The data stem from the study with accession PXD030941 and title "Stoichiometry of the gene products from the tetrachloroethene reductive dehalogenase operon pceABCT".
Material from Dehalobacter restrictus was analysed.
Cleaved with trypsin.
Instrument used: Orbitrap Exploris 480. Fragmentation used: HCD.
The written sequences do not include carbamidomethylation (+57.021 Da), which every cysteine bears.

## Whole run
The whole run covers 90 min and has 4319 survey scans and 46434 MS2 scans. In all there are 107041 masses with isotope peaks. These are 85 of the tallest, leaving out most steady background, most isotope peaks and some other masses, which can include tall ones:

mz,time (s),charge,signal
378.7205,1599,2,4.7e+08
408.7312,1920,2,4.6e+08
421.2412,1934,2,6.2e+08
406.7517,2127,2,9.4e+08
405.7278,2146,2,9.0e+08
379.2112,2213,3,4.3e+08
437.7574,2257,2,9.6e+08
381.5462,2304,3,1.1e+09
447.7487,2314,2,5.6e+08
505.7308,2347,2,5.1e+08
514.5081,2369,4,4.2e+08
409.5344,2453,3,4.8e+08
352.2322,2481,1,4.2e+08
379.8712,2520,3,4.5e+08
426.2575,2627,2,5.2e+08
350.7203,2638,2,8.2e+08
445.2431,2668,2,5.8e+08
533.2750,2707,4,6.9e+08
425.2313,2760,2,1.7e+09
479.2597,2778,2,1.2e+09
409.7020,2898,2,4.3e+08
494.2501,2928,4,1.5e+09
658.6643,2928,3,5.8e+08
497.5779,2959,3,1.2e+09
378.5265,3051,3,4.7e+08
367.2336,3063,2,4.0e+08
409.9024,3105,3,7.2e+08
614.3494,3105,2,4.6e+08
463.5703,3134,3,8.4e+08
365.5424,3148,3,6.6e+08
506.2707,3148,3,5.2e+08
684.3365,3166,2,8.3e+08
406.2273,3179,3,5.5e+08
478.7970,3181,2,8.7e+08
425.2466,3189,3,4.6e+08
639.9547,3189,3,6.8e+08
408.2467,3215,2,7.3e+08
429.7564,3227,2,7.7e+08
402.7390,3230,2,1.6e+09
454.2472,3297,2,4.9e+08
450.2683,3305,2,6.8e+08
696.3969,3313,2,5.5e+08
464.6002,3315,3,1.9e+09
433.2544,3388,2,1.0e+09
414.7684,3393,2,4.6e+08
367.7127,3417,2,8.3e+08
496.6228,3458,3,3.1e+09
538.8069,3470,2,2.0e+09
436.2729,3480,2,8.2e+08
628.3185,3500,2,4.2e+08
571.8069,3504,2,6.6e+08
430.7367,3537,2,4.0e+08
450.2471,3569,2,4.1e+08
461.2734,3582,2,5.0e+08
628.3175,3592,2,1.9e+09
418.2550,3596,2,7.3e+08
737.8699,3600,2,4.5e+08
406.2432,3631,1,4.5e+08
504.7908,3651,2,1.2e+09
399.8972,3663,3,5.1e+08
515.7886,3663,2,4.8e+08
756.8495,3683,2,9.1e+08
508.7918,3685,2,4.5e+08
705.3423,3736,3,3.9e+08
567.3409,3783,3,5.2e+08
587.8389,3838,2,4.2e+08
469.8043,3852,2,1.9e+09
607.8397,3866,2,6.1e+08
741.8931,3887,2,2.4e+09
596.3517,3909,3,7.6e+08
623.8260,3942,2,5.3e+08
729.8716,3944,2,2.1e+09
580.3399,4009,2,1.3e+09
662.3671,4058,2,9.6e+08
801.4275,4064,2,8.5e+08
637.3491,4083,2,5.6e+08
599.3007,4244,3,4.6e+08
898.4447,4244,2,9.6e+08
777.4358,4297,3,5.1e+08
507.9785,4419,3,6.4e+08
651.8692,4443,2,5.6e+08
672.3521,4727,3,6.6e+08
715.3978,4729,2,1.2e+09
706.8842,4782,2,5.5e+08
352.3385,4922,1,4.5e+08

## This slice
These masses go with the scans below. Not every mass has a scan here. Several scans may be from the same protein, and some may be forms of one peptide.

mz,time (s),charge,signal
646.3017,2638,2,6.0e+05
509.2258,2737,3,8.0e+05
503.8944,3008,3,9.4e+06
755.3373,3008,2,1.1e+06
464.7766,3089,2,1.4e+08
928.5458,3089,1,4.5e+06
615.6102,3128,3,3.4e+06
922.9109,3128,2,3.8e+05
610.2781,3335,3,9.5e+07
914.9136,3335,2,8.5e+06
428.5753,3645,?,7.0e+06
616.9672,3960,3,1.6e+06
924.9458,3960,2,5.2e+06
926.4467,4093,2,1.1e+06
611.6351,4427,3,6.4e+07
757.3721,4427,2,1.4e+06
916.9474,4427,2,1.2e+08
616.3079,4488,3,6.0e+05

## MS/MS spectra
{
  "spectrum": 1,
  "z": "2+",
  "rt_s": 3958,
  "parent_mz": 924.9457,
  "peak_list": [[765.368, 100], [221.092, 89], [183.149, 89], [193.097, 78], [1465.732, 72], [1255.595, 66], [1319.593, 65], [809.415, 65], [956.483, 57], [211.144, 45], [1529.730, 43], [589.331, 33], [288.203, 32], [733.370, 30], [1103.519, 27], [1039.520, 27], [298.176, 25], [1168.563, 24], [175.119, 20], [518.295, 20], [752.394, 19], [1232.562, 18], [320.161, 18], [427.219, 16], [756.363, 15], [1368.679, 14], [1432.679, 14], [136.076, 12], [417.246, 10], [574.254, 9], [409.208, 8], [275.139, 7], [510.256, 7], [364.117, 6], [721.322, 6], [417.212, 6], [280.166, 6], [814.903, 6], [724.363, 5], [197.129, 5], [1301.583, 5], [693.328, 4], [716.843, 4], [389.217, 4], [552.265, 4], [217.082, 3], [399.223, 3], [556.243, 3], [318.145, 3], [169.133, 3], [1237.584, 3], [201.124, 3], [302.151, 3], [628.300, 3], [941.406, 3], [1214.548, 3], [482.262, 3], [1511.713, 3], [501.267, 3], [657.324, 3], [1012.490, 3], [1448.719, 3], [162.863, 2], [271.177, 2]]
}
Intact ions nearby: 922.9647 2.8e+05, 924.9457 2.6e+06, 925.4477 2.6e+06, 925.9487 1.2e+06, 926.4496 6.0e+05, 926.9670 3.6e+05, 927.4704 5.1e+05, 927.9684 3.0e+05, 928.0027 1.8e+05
Peptide candidates:
* GYVPLSEM[+15.9949]FGYATELR, 99%
From: Elongation factor G (fusA, A0A857DG05)
Fragment matches: 765.368 = y13^2, 221.092 = b2, 183.149 = PL-CO internal, 193.097 = a2, 1465.732 = y13-CH4SO, 1255.595 = y11-CH4SO, 1319.593 = y11, 809.415 = y7, 956.483 = y8, 211.144 = PL internal, 1529.730 = y13, 589.331 = y5, 288.203 = y2, 733.370 = y13-CH4SO^2, 1103.519 = y9, 1039.520 = y9-CH4SO, 298.176 = PLS internal, 1168.563 = y10-CH4SO, 175.119 = y1, 518.295 = y4, 752.394 = y6, 1232.562 = y10, 320.161 = b3, 427.219 = PLSE internal, 756.363 = y13-H2O^2, 1368.679 = y12-CH4SO, 1432.679 = y12, 136.076 = Y immonium, 417.246 = y3, 574.254 = PLSEM[+15.9949] internal, 364.117 = SEM[+15.9949] internal, 721.322 = PLSEM[+15.9949]F internal, 417.212 = b4, 280.166 = PLS-H2O internal, 814.903 = y14^2, 197.129 = VP internal, 1301.583 = y11-H2O, 716.843 = y12^2, 389.217 = a4, 552.265 = y9^2, 217.082 = SE internal, 169.133 = VP-CO internal, 201.124 = LS internal, 302.151 = b3-H2O, 1214.548 = y10-H2O, 1511.713 = y13-H2O, 501.267 = y4-NH3, 271.177 = y2-NH3

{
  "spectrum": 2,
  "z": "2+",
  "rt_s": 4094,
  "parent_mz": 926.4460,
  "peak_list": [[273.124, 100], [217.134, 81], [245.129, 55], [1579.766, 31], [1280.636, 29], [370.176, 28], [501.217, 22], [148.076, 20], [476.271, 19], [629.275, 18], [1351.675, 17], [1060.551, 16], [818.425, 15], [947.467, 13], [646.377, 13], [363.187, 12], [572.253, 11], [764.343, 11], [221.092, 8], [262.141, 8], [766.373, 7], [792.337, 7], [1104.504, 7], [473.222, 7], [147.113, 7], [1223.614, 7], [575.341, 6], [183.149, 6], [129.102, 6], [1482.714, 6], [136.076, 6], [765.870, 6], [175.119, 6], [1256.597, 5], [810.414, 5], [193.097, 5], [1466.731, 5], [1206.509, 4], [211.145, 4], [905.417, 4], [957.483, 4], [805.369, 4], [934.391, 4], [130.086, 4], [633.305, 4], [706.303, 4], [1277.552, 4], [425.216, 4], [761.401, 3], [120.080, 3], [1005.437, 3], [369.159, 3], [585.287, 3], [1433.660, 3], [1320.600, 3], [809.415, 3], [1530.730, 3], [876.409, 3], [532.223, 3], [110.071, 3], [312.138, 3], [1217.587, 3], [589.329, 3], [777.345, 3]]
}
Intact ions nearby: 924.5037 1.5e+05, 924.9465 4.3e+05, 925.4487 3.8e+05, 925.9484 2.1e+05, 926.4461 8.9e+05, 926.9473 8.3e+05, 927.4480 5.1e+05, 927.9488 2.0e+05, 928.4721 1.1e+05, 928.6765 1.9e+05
Peptide candidates: not identified

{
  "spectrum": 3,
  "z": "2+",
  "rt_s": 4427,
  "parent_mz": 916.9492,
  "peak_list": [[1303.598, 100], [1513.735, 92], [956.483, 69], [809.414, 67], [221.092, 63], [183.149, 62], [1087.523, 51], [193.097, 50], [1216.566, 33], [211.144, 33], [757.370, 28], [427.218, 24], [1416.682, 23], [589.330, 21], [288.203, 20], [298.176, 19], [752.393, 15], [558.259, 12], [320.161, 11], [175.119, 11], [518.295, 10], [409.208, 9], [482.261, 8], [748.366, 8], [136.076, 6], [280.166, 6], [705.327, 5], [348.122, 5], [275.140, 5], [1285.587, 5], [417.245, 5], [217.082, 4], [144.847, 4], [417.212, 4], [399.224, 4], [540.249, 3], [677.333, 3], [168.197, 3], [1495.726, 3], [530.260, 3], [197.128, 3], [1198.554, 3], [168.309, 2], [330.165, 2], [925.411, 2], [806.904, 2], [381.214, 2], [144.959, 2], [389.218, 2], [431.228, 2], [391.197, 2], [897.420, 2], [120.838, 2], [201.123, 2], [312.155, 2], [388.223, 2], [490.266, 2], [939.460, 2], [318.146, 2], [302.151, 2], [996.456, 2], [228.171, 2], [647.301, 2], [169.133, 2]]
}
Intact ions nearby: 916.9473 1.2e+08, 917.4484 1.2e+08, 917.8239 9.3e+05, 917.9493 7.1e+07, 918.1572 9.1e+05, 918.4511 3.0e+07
Relative to scan 1, this peptide measures about 15.99 Da lighter. Recurring here: scan 1's y1, y2, y3, y4, y5, y6, y7 and y8. Shifted by that mass: scan 1's y9 to 1087.523, y10 to 1216.566, y11 to 1303.598, y12 to 1416.682, y13 to 1513.735.
Peptide candidates:
* GYVPLSEMFGYATELR, 99%
From: Elongation factor G (fusA, A0A857DG05)
Fragment matches: 1303.598 = y11, 1513.735 = y13, 956.483 = y8, 809.414 = y7, 221.092 = b2, 183.149 = PL-CO internal, 1087.523 = y9, 193.097 = a2, 1216.566 = y10, 211.144 = PL internal, 757.370 = y13^2, 427.218 = PLSE internal, 1416.682 = y12, 589.330 = y5, 288.203 = y2, 298.176 = PLS internal, 752.393 = y6, 558.259 = PLSEM internal, 320.161 = b3, 175.119 = y1, 518.295 = y4, 748.366 = y13-H2O^2, 136.076 = Y immonium, 280.166 = PLS-H2O internal, 705.327 = PLSEMF internal, 348.122 = SEM internal, 1285.587 = y11-H2O, 417.245 = y3, 217.082 = SE internal, 417.212 = b4, 1495.726 = y13-H2O, 197.128 = VP internal, 1198.554 = y10-H2O, 330.165 = LSE internal, 806.904 = y14^2, 389.218 = a4, 201.123 = LS internal, 312.155 = LSE-H2O internal, 939.460 = y8-NH3, 302.151 = b3-H2O, 169.133 = VP-CO internal

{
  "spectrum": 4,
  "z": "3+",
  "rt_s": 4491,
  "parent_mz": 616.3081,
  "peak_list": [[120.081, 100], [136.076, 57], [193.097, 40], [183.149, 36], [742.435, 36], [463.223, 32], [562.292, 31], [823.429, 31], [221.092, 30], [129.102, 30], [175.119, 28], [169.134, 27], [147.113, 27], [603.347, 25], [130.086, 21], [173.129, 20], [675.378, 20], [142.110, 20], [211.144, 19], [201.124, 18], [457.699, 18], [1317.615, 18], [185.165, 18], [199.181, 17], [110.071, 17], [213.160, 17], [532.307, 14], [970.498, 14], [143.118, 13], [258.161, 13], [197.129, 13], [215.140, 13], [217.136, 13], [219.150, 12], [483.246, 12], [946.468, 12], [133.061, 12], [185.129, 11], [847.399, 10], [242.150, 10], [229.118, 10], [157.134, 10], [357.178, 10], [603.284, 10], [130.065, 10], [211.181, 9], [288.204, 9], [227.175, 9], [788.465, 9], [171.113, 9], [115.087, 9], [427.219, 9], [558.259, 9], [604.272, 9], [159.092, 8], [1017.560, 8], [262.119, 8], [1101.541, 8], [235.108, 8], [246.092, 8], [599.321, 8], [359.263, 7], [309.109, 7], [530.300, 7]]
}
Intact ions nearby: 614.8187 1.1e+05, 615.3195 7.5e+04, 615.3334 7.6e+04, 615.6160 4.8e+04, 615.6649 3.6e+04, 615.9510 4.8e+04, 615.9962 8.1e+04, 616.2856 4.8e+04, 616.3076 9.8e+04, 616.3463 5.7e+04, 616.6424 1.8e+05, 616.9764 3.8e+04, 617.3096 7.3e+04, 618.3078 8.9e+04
Compared with scan 3, the neutral mass is about 14.02 Da heavier. Recurring here: scan 3's b2, y1 and y2. Moved by the same mass: that scan's y4 to 532.307, y5 to 603.347, y7 to 823.429, y8 to 970.498, y9 to 1101.541.
Peptide candidates:
* GYVPLSEMFGYATE[+14.0157]LR, 90%
From: Elongation factor G (fusA, A0A857DG05)
Fragment matches: 120.081 = F immonium, 136.076 = Y immonium, 193.097 = a2, 823.429 = y7, 221.092 = b2, 175.119 = y1, 603.347 = y5, 1317.615 = y11, 532.307 = y4, 970.498 = y8, 288.204 = y2, 427.219 = PLSE internal, 558.259 = PLSEM internal, 1101.541 = y9, 599.321 = b6-H2O, 530.300 = b5

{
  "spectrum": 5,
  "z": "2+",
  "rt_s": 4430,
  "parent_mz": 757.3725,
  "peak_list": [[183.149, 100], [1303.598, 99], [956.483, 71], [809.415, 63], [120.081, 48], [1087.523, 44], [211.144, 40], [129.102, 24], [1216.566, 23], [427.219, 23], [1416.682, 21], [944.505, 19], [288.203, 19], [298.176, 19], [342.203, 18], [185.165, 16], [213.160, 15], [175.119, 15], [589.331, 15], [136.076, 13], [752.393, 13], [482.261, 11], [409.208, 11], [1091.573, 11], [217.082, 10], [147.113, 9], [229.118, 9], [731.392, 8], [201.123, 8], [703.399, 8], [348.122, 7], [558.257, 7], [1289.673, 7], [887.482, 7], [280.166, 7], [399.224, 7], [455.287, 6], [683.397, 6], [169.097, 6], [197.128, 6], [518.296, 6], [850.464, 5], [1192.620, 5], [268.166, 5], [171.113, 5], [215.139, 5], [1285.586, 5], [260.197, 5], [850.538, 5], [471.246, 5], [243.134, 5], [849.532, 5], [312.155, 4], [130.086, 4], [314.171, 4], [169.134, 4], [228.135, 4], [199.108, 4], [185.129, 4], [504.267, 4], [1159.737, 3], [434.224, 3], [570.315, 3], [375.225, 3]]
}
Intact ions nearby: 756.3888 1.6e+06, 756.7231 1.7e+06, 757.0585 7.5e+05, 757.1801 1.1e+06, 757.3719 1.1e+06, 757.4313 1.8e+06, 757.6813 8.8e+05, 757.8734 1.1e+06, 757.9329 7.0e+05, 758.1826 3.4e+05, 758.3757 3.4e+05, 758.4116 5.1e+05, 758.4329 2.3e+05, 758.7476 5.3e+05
Compared with scan 3, this peptide measures about 319.15 Da lighter. The two peak together, so the shorter may have broken off the longer in the ion source. Shared peaks include scan 3's y5, y6, y7, y8, y9, y10, y11 and y12.
Peptide candidates:
* PLSEMFGYATELR, 99%
From: Elongation factor G (fusA, A0A857DG05)
Fragment matches: 183.149 = a2, 1303.598 = y11, 956.483 = y8, 809.415 = y7, 120.081 = F immonium, 1087.523 = y9, 211.144 = b2, 1216.566 = y10, 427.219 = b4, 1416.682 = y12, 288.203 = y2, 298.176 = b3, 175.119 = y1, 589.331 = y5, 136.076 = Y immonium, 752.393 = y6, 409.208 = b4-H2O, 217.082 = SE internal, 201.123 = LS internal, 348.122 = SEM internal, 558.257 = b5, 280.166 = b3-H2O, 399.224 = a4, 518.296 = y4, 215.139 = EL-CO internal, 1285.586 = y11-H2O, 243.134 = EL internal

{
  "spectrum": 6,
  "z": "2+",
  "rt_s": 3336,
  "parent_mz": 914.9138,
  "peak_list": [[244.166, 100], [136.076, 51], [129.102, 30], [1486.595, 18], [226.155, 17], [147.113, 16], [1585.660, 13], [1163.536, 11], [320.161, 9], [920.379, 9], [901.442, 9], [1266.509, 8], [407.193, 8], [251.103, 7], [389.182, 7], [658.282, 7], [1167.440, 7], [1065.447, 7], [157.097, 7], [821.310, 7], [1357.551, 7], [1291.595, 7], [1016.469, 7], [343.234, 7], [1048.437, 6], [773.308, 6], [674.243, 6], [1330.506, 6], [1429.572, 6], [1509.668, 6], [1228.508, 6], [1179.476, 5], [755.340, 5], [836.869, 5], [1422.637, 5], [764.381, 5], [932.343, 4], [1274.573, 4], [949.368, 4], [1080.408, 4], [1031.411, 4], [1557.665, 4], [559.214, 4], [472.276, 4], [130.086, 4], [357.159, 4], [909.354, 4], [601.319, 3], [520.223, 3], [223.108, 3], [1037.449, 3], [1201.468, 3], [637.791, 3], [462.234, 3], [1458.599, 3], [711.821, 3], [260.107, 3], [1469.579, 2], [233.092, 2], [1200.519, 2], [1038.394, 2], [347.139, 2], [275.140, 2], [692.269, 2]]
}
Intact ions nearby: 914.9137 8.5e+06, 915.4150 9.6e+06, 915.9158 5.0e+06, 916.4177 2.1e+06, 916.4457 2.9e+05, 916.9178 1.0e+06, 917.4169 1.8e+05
Peptide candidates:
* GVYSMQFDHYEEVPK, 99%
From: Elongation factor G (fusA, A0A857DG05)
Fragment matches: 244.166 = y2, 136.076 = Y immonium, 129.102 = a2, 1486.595 = b12, 226.155 = y2-H2O, 147.113 = y1, 1585.660 = b13, 1163.536 = y9, 320.161 = b3, 901.442 = y7, 407.193 = b4, 251.103 = YS internal, 389.182 = b4-H2O, 1065.447 = b9, 157.097 = b2, 1357.551 = b11, 1291.595 = y10, 1016.469 = y8, 343.234 = y3, 1509.668 = y12, 1228.508 = b10, 755.340 = y12^2, 836.869 = y13^2, 1422.637 = y11, 764.381 = y6, 1274.573 = y10-NH3, 1557.665 = a13, 559.214 = HYEE internal, 472.276 = y4, 130.086 = y1-NH3, 601.319 = y5, 520.223 = b5-H2O, 223.108 = YS-CO internal, 1037.449 = a9, 637.791 = y10-NH3^2, 1458.599 = a12, 711.821 = y11^2, 260.107 = MQ internal, 1469.579 = b12-NH3, 233.092 = YS-H2O internal, 1200.519 = a10, 347.139 = SMQ internal

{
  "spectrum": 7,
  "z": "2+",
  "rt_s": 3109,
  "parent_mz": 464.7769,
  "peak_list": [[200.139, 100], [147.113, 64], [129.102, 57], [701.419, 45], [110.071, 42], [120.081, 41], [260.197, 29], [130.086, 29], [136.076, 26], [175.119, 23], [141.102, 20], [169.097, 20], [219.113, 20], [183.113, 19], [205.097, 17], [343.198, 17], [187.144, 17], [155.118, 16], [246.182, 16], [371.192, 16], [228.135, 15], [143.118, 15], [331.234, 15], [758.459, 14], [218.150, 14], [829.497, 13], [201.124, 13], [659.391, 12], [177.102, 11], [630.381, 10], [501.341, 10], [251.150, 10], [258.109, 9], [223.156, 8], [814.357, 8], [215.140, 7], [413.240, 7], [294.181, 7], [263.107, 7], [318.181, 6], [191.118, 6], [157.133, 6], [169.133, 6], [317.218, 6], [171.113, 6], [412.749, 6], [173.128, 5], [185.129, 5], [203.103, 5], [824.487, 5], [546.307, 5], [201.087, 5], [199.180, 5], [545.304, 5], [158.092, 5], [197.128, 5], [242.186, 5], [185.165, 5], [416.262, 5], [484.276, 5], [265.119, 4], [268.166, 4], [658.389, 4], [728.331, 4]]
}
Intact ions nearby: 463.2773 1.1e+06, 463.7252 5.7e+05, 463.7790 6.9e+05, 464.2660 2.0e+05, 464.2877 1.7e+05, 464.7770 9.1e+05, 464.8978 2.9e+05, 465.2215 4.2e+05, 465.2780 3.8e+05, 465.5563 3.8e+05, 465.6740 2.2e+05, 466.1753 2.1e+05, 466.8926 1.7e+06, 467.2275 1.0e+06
Peptide candidates:
* NIAEGIIAK, 99%
From: Elongation factor G (fusA, A0A857DG05)
Fragment matches: 200.139 = a2, 147.113 = y1, 129.102 = y1-H2O, 701.419 = y7, 130.086 = y1-NH3, 371.192 = IAEG internal, 228.135 = b2, 331.234 = y3, 218.150 = y2, 201.124 = y2-NH3, 630.381 = y6, 501.341 = y5, 258.109 = AEG internal, 413.240 = EGII internal

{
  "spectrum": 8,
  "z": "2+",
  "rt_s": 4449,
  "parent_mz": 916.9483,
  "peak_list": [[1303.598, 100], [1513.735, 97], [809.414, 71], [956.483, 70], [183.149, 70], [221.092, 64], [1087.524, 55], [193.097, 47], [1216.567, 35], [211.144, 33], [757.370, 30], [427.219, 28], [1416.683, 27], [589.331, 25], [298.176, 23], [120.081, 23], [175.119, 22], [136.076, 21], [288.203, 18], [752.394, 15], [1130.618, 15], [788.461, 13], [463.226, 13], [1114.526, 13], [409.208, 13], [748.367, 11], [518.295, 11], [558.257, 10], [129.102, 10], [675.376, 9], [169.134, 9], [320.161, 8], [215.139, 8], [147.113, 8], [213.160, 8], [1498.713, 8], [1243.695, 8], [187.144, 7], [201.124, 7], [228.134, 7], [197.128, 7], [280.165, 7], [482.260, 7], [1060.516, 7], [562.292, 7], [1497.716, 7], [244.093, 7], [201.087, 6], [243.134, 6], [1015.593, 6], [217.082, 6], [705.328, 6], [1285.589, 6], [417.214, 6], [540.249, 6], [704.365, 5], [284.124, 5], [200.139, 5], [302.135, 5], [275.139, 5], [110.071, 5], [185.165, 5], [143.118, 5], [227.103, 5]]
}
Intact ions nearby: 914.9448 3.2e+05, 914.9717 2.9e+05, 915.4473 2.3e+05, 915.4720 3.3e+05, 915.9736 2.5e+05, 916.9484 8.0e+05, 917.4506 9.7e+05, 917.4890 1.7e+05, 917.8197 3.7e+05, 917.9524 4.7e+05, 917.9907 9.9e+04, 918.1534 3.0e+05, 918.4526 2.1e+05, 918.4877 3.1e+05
Same precursor as scan 3 and at about the same time. The peaks in common include that scan's y7, y8, y9, y10, y11, y12, y13 and y13^2.
Peptide candidates:
* GYVPLSEMFGYATELR, 99%
From: Elongation factor G (fusA, A0A857DG05)
Fragment matches: 1303.598 = y11, 1513.735 = y13, 809.414 = y7, 956.483 = y8, 183.149 = PL-CO internal, 221.092 = b2, 1087.524 = y9, 193.097 = a2, 1216.567 = y10, 211.144 = PL internal, 757.370 = y13^2, 427.219 = PLSE internal, 1416.683 = y12, 589.331 = y5, 298.176 = PLS internal, 120.081 = F immonium, 175.119 = y1, 136.076 = Y immonium, 288.203 = y2, 752.394 = y6, 748.367 = y13-H2O^2, 518.295 = y4, 558.257 = PLSEM internal, 169.134 = VP-CO internal, 320.161 = b3, 215.139 = EL-CO internal, 201.124 = LS internal, 197.128 = VP internal, 280.165 = PLS-H2O internal, 243.134 = EL internal, 217.082 = SE internal, 705.328 = PLSEMF internal, 1285.589 = y11-H2O, 417.214 = b4, 284.124 = ATE-H2O internal, 302.135 = ATE internal

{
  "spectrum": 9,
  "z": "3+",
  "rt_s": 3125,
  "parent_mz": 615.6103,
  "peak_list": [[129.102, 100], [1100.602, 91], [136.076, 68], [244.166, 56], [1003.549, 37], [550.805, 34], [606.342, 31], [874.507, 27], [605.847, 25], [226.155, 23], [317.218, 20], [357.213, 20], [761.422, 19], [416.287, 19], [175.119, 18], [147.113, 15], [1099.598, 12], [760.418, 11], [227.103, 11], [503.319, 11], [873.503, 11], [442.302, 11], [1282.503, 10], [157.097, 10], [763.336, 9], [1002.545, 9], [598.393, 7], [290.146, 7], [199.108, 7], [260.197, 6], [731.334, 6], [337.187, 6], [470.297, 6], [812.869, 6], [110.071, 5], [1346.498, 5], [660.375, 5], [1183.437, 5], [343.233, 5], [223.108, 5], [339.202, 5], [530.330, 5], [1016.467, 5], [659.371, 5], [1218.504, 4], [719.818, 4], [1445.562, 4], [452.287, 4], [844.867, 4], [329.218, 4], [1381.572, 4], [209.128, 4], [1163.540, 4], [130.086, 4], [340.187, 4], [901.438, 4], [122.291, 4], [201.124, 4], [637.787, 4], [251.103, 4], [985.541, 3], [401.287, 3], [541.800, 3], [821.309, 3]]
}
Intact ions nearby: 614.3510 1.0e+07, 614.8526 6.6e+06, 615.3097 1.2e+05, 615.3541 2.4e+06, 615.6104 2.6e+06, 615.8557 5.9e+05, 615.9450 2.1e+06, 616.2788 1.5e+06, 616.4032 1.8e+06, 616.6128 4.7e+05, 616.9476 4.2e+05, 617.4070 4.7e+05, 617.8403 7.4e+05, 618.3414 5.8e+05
Relative to scan 6, the neutral mass is about 16.00 Da heavier. The peaks in common include scan 6's b2, y1, y2, y3, y7, y8 and y9. Shifted by that mass, divided by the ion's charge: scan 6's y11^2 to 719.818, y12^2 to 763.336, y13^2 to 844.867.
Peptide candidates:
* GVYSM[+15.9949]QFDHYEEVPK, 99%
From: Elongation factor G (fusA, A0A857DG05)
Fragment matches: 129.102 = a2, 136.076 = Y immonium, 244.166 = y2, 147.113 = y1, 157.097 = b2, 763.336 = y12^2, 731.334 = y12-CH4SO^2, 812.869 = y13-CH4SO^2, 110.071 = H immonium, 343.233 = y3, 1016.467 = y8, 719.818 = y11^2, 844.867 = y13^2, 1163.540 = y9, 130.086 = y1-NH3, 901.438 = y7, 637.787 = y10-NH3^2
Looks chimeric with: KPELTEELIR (2+), giving 175.119 = y1, 226.155 = b2, 401.287 = y3, 530.330 = y4, 659.371 = y5, 760.418 = y6, 873.503 = y7, 1002.545 = y8, 1099.598 = y9

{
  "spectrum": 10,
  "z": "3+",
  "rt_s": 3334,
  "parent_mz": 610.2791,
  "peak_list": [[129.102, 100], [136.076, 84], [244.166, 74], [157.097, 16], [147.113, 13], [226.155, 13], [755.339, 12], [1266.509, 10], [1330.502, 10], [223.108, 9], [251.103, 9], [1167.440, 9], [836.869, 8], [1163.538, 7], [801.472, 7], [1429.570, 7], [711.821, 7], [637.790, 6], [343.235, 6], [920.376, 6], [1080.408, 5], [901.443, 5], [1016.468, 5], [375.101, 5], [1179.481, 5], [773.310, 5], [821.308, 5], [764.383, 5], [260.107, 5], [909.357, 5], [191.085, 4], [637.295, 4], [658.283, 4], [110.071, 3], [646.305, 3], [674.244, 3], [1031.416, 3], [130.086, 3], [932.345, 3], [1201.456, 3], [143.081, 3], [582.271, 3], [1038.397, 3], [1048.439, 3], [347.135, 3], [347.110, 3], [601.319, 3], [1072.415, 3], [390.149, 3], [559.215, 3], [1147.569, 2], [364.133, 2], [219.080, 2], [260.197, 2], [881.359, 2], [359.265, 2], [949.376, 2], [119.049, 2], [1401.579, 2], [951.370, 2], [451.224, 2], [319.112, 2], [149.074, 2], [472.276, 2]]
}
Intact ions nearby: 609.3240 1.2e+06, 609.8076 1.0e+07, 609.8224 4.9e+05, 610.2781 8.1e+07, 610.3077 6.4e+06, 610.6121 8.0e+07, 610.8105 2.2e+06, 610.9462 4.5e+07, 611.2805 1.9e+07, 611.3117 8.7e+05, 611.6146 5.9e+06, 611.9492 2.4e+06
Same neutral mass as scan 6, at another charge and at about the same time. Shared peaks include that scan's y5, y6, y7, y8, y9, y11^2, y12^2 and y13^2.
Peptide candidates:
* GVYSMQFDHYEEVPK, 99%
From: Elongation factor G (fusA, A0A857DG05)
Fragment matches: 129.102 = a2, 136.076 = Y immonium, 244.166 = y2, 157.097 = b2, 147.113 = y1, 226.155 = y2-H2O, 755.339 = y12^2, 223.108 = YS-CO internal, 251.103 = YS internal, 836.869 = y13^2, 1163.538 = y9, 711.821 = y11^2, 637.790 = y10-NH3^2, 343.235 = y3, 901.443 = y7, 1016.468 = y8, 764.383 = y6, 260.107 = MQ internal, 191.085 = SM-CO internal, 637.295 = y10-H2O^2, 110.071 = H immonium, 646.305 = y10^2, 130.086 = y1-NH3, 582.271 = y9^2, 601.319 = y5, 559.215 = HYEE internal, 219.080 = SM internal, 451.224 = y7^2, 472.276 = y4

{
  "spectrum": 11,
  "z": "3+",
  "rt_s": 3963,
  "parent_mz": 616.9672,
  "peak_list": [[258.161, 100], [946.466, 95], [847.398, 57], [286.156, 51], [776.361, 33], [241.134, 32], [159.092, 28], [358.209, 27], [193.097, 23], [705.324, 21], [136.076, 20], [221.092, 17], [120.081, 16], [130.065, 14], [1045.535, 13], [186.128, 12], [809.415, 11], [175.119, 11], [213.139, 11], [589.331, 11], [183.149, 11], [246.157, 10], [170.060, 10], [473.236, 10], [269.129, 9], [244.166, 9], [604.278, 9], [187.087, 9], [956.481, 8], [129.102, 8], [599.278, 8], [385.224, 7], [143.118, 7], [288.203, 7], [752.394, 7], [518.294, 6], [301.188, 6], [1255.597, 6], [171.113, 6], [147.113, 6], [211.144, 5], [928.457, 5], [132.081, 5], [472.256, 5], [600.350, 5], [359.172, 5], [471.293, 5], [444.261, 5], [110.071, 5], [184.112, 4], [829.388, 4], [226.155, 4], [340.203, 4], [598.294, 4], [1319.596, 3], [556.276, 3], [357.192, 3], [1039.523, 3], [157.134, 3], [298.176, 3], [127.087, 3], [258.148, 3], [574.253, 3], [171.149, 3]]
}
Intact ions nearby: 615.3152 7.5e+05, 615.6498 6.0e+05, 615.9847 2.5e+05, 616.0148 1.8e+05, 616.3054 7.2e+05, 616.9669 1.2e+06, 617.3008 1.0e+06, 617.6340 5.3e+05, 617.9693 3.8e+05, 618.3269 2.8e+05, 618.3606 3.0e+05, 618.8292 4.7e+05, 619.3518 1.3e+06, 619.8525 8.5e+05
Same neutral mass as scan 1, at another charge and at about the same time. The peaks in common include scan 1's y1, y2, y4, y5, y6, y7, y8 and y11.
Peptide candidates:
* GYVPLSEM[+15.9949]FGYATELR, 99%
From: Elongation factor G (fusA, A0A857DG05)
Fragment matches: 193.097 = a2, 136.076 = Y immonium, 221.092 = b2, 120.081 = F immonium, 809.415 = y7, 175.119 = y1, 589.331 = y5, 956.481 = y8, 288.203 = y2, 752.394 = y6, 518.294 = y4, 1255.597 = y11-CH4SO, 1319.596 = y11, 1039.523 = y9-CH4SO

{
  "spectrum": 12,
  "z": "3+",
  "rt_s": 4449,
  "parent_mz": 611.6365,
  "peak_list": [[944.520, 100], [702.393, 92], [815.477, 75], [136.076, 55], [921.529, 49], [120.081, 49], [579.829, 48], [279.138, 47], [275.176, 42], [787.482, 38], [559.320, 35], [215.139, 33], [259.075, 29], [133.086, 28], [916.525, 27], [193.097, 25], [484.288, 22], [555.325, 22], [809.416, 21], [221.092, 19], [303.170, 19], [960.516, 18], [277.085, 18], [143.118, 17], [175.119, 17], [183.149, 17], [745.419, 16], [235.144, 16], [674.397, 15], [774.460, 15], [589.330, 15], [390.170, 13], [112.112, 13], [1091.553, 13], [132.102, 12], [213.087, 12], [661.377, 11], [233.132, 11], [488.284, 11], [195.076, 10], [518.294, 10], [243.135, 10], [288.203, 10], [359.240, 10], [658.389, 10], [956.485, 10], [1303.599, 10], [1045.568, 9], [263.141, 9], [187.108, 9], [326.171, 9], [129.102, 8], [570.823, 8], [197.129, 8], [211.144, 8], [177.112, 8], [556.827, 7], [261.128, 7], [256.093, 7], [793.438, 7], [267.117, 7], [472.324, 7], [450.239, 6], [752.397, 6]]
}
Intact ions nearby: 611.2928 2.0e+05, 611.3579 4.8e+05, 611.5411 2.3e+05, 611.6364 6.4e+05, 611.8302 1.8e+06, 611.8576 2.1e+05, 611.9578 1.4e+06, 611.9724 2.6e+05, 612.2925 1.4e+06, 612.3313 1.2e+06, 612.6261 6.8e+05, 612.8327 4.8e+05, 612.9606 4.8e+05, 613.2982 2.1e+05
Same neutral mass as scan 3, at another charge and at about the same time. The peaks in common include that scan's y1, y2, y4, y5, y6, y7, y8 and y11.
Peptide candidates:
* GYVPLSEMFGYATELR, 99%
From: Elongation factor G (fusA, A0A857DG05)
Fragment matches: 136.076 = Y immonium, 120.081 = F immonium, 193.097 = a2, 809.416 = y7, 221.092 = b2, 175.119 = y1, 589.330 = y5, 518.294 = y4, 288.203 = y2, 956.485 = y8, 1303.599 = y11, 752.397 = y6
Looks chimeric with: LRVDAFLEM[+15.9949]L (2+), giving 132.102 = y1, 279.138 = y2, 484.288 = b4, 555.325 = b5, 702.393 = b6, 815.477 = b7, 944.520 = b8, 1091.553 = b9

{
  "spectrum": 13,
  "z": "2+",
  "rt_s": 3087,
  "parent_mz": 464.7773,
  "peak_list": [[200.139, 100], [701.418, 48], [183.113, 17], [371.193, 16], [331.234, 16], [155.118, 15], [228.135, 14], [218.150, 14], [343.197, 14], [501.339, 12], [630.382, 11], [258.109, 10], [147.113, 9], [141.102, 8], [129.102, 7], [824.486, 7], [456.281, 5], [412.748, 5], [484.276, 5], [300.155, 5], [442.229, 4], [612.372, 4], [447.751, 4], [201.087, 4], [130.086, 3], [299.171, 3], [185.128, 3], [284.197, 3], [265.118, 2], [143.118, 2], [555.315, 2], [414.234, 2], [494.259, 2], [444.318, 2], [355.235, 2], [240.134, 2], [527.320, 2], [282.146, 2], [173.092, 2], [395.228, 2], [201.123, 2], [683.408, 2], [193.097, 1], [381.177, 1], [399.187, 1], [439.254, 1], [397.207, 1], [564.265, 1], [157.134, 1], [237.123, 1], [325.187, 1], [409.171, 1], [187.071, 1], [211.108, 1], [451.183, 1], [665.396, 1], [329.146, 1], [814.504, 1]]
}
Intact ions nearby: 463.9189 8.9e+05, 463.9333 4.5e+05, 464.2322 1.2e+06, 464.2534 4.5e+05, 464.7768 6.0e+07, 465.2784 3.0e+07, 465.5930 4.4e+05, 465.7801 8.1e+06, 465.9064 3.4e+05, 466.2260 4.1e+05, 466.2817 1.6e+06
Same precursor as scan 7 and at about the same time. Shared peaks include scan 7's b2, y1, y2, y3, y5, y6 and y7.
Peptide candidates:
* NIAEGIIAK, 99%
From: Elongation factor G (fusA, A0A857DG05)
Fragment matches: 200.139 = a2, 701.418 = y7, 371.193 = IAEG internal, 331.234 = y3, 228.135 = b2, 218.150 = y2, 501.339 = y5, 630.382 = y6, 258.109 = AEG internal, 147.113 = y1, 129.102 = y1-H2O, 300.155 = EGI internal, 612.372 = y6-H2O, 201.087 = AE internal, 130.086 = y1-NH3, 299.171 = b3, 185.128 = IA internal, 284.197 = GII internal, 444.318 = y4, 355.235 = GIIA internal, 282.146 = b3-NH3, 173.092 = AE-CO internal, 201.123 = y2-NH3, 683.408 = y7-H2O, 157.134 = IA-CO internal, 187.071 = EG internal, 211.108 = b2-NH3, 814.504 = y8

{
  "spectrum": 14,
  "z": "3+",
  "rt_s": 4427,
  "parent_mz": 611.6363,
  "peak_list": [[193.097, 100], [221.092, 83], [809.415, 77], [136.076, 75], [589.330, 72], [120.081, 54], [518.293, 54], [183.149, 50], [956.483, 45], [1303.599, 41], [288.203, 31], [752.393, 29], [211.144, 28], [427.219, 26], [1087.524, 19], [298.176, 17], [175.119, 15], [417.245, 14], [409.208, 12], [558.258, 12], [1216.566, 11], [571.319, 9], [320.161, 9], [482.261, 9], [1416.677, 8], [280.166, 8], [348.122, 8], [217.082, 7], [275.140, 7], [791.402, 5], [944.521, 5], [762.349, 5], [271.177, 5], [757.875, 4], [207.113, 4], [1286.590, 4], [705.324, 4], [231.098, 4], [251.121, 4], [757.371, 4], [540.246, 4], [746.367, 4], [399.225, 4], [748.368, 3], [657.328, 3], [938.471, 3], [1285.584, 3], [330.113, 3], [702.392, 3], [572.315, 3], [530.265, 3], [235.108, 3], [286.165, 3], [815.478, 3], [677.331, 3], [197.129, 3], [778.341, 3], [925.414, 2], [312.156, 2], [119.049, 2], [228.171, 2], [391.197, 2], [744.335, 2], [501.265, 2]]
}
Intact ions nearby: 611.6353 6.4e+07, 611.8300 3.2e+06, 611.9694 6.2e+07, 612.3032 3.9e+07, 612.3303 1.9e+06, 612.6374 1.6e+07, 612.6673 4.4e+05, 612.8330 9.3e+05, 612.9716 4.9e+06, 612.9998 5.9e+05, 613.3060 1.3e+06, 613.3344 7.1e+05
Same precursor as scan 12 and at about the same time. Recurring here: scan 12's y1, y2, y4, y5, y6, y7, y8 and y11.
Peptide candidates:
* GYVPLSEMFGYATELR, 99%
From: Elongation factor G (fusA, A0A857DG05)
Fragment matches: 193.097 = a2, 221.092 = b2, 809.415 = y7, 136.076 = Y immonium, 589.330 = y5, 120.081 = F immonium, 518.293 = y4, 183.149 = PL-CO internal, 956.483 = y8, 1303.599 = y11, 288.203 = y2, 752.393 = y6, 211.144 = PL internal, 427.219 = PLSE internal, 1087.524 = y9, 298.176 = PLS internal, 175.119 = y1, 417.245 = y3, 558.258 = PLSEM internal, 1216.566 = y10, 571.319 = y5-H2O, 320.161 = b3, 280.166 = PLS-H2O internal, 348.122 = SEM internal, 217.082 = SE internal, 791.402 = y7-H2O, 271.177 = y2-NH3, 757.875 = y13^2 iso1, 207.113 = YA-CO internal, 1286.590 = y11-H2O iso1, 705.324 = PLSEMF internal, 231.098 = TE internal, 757.371 = y13^2, 746.367 = b7, 748.368 = y13-H2O^2, 938.471 = y8-H2O, 1285.584 = y11-H2O, 330.113 = SEM-H2O internal, 235.108 = YA internal, 286.165 = y5-H2O^2, 197.129 = VP internal, 501.265 = y4-NH3

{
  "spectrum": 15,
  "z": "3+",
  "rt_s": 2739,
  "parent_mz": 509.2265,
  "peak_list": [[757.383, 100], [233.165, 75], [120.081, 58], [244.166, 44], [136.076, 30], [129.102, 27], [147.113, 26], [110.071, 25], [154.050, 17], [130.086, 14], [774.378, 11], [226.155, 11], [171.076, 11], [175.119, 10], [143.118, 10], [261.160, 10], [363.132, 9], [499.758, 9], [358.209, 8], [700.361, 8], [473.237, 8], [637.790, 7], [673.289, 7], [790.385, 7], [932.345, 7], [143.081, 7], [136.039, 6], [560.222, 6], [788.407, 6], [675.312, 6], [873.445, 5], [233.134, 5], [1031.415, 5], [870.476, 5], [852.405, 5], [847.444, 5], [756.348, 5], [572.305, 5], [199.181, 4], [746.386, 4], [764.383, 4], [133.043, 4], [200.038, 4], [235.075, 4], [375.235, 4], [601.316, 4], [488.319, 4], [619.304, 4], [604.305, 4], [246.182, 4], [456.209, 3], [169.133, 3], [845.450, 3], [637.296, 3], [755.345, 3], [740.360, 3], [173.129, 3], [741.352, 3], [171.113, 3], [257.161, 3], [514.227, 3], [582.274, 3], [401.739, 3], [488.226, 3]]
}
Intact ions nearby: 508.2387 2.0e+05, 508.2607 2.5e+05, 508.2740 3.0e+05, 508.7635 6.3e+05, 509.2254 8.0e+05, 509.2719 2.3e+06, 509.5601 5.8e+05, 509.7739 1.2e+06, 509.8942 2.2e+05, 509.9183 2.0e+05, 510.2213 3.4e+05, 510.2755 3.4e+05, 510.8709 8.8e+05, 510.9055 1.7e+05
Relative to scan 6, the neutral mass is about 303.16 Da lighter. Recurring here: that scan's y1, y2, y5 and y6.
Peptide candidates:
* SM[+15.9949]QFDHYEEVPK, 99%
From: Elongation factor G (fusA, A0A857DG05)
Fragment matches: 120.081 = F immonium, 244.166 = y2, 136.076 = Y immonium, 129.102 = y1-H2O, 147.113 = y1, 110.071 = H immonium, 130.086 = y1-NH3, 226.155 = y2-H2O, 171.076 = b2-CH4SO, 363.132 = b3, 637.790 = y10-NH3^2, 764.383 = y6, 235.075 = b2, 601.316 = y5, 637.296 = y10-H2O^2, 582.274 = y9^2

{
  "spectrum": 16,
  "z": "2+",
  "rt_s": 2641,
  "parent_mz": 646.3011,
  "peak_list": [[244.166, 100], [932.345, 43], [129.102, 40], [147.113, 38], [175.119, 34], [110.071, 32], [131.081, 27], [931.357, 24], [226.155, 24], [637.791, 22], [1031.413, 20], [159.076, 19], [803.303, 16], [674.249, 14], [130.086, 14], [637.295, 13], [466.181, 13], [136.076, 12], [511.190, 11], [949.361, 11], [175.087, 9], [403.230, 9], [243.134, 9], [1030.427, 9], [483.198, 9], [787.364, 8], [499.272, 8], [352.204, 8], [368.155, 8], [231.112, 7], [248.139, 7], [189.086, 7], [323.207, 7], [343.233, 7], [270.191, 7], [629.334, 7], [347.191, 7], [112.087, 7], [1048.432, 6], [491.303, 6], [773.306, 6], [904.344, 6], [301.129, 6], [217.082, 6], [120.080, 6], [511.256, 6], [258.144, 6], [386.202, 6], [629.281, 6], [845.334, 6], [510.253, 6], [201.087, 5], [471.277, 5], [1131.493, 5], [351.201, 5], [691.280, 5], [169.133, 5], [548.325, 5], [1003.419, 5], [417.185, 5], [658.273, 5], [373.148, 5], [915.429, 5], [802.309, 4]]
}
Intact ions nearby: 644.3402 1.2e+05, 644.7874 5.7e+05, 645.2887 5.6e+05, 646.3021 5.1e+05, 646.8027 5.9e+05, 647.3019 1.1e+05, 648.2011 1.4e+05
Against scan 6, the neutral mass is about 537.23 Da lighter. The peaks in common include scan 6's y1, y2 and y3. Shifted by that mass: that scan's b10 to 691.280 (b5 here), b12 to 949.361 (b7 here), b13 to 1048.432 (b8 here).
Peptide candidates:
* QFDHYEEVPK, 80%
From: Elongation factor G (fusA, A0A857DG05), if the peptide is right
Fragment matches: 244.166 = y2, 932.345 = b7-NH3, 129.102 = y1-H2O, 147.113 = y1, 110.071 = H immonium, 931.357 = b7-H2O, 226.155 = y2-H2O, 637.791 = precursor-NH3^2, 1031.413 = b8-NH3, 803.303 = b6-NH3, 674.249 = b5-NH3, 130.086 = y1-NH3, 637.295 = precursor-H2O^2, 466.181 = b7-H2O^2, 136.076 = Y immonium, 511.190 = b4-NH3, 949.361 = b7, 1030.427 = b8-H2O, 248.139 = a2, 343.233 = y3, 1048.432 = b8, 301.129 = HY internal, 120.080 = F immonium, 691.280 = b5, 373.148 = b3-H2O, 802.309 = b6-H2O

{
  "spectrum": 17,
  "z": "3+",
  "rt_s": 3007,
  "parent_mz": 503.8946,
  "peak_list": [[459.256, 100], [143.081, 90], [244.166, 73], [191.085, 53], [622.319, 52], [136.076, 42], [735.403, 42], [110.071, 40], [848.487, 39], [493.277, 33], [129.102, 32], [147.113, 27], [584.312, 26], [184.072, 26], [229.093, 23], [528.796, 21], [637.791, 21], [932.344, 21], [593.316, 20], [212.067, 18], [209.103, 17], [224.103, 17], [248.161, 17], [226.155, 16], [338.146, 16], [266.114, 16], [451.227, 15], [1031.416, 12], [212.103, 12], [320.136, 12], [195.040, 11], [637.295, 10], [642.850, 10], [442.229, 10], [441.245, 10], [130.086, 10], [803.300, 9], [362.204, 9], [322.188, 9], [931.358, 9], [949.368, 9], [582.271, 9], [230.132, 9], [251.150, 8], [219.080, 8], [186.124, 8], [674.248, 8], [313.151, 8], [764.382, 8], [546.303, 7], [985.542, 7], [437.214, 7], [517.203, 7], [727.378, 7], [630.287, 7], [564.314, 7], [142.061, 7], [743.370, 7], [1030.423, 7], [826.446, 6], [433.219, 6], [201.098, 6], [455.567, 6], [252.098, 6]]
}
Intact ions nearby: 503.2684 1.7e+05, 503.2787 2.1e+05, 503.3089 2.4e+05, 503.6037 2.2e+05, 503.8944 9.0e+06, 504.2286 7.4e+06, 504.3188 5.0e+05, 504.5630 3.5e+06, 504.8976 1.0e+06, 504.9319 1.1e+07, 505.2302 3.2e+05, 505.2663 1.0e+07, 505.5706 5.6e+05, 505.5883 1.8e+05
Against scan 15, this peptide measures about 16.00 Da lighter. Recurring here: scan 15's y1, y2, y6 and y9^2. Moved by the same mass: scan 15's b2 to 219.080.
Peptide candidates:
* SMQFDHYEEVPK, 99%
From: Elongation factor G (fusA, A0A857DG05)
Fragment matches: 244.166 = y2, 191.085 = a2, 136.076 = Y immonium, 110.071 = H immonium, 129.102 = y1-H2O, 147.113 = y1, 637.791 = y10-NH3^2, 226.155 = y2-H2O, 451.227 = y7^2, 637.295 = y10-H2O^2, 130.086 = y1-NH3, 582.271 = y9^2, 219.080 = b2, 764.382 = y6

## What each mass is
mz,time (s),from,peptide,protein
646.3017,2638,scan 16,QFDHYEEVPK (uncertain),"fusA, if the peptide is right"
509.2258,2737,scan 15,SM[+15.9949]QFDHYEEVPK,fusA
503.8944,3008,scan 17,SMQFDHYEEVPK,fusA
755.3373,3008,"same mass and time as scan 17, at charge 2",SMQFDHYEEVPK,fusA
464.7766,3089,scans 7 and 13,NIAEGIIAK,fusA
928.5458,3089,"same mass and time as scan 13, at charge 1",NIAEGIIAK,fusA
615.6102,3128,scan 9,GVYSM[+15.9949]QFDHYEEVPK,fusA
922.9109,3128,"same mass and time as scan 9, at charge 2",GVYSM[+15.9949]QFDHYEEVPK,fusA
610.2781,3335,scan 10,GVYSMQFDHYEEVPK,fusA
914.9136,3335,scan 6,GVYSMQFDHYEEVPK,fusA
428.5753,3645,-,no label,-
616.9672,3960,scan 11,GYVPLSEM[+15.9949]FGYATELR,fusA
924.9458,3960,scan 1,GYVPLSEM[+15.9949]FGYATELR,fusA
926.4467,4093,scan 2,no label,-
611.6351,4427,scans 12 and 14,GYVPLSEMFGYATELR,fusA
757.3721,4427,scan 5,PLSEMFGYATELR,fusA
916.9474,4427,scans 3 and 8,GYVPLSEMFGYATELR,fusA
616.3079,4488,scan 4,GYVPLSEMFGYATE[+14.0157]LR,fusA

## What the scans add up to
- Scans 1, 3, 4, 5, 6, 7, 8, 9, 10, 11, 12, 13, 14, 15 and 17: 5 peptides of Elongation factor G (fusA, A0A857DG05). These scans cover residues 643-658 and 665-688 of its 692 residues. Scan 16 may belong here too.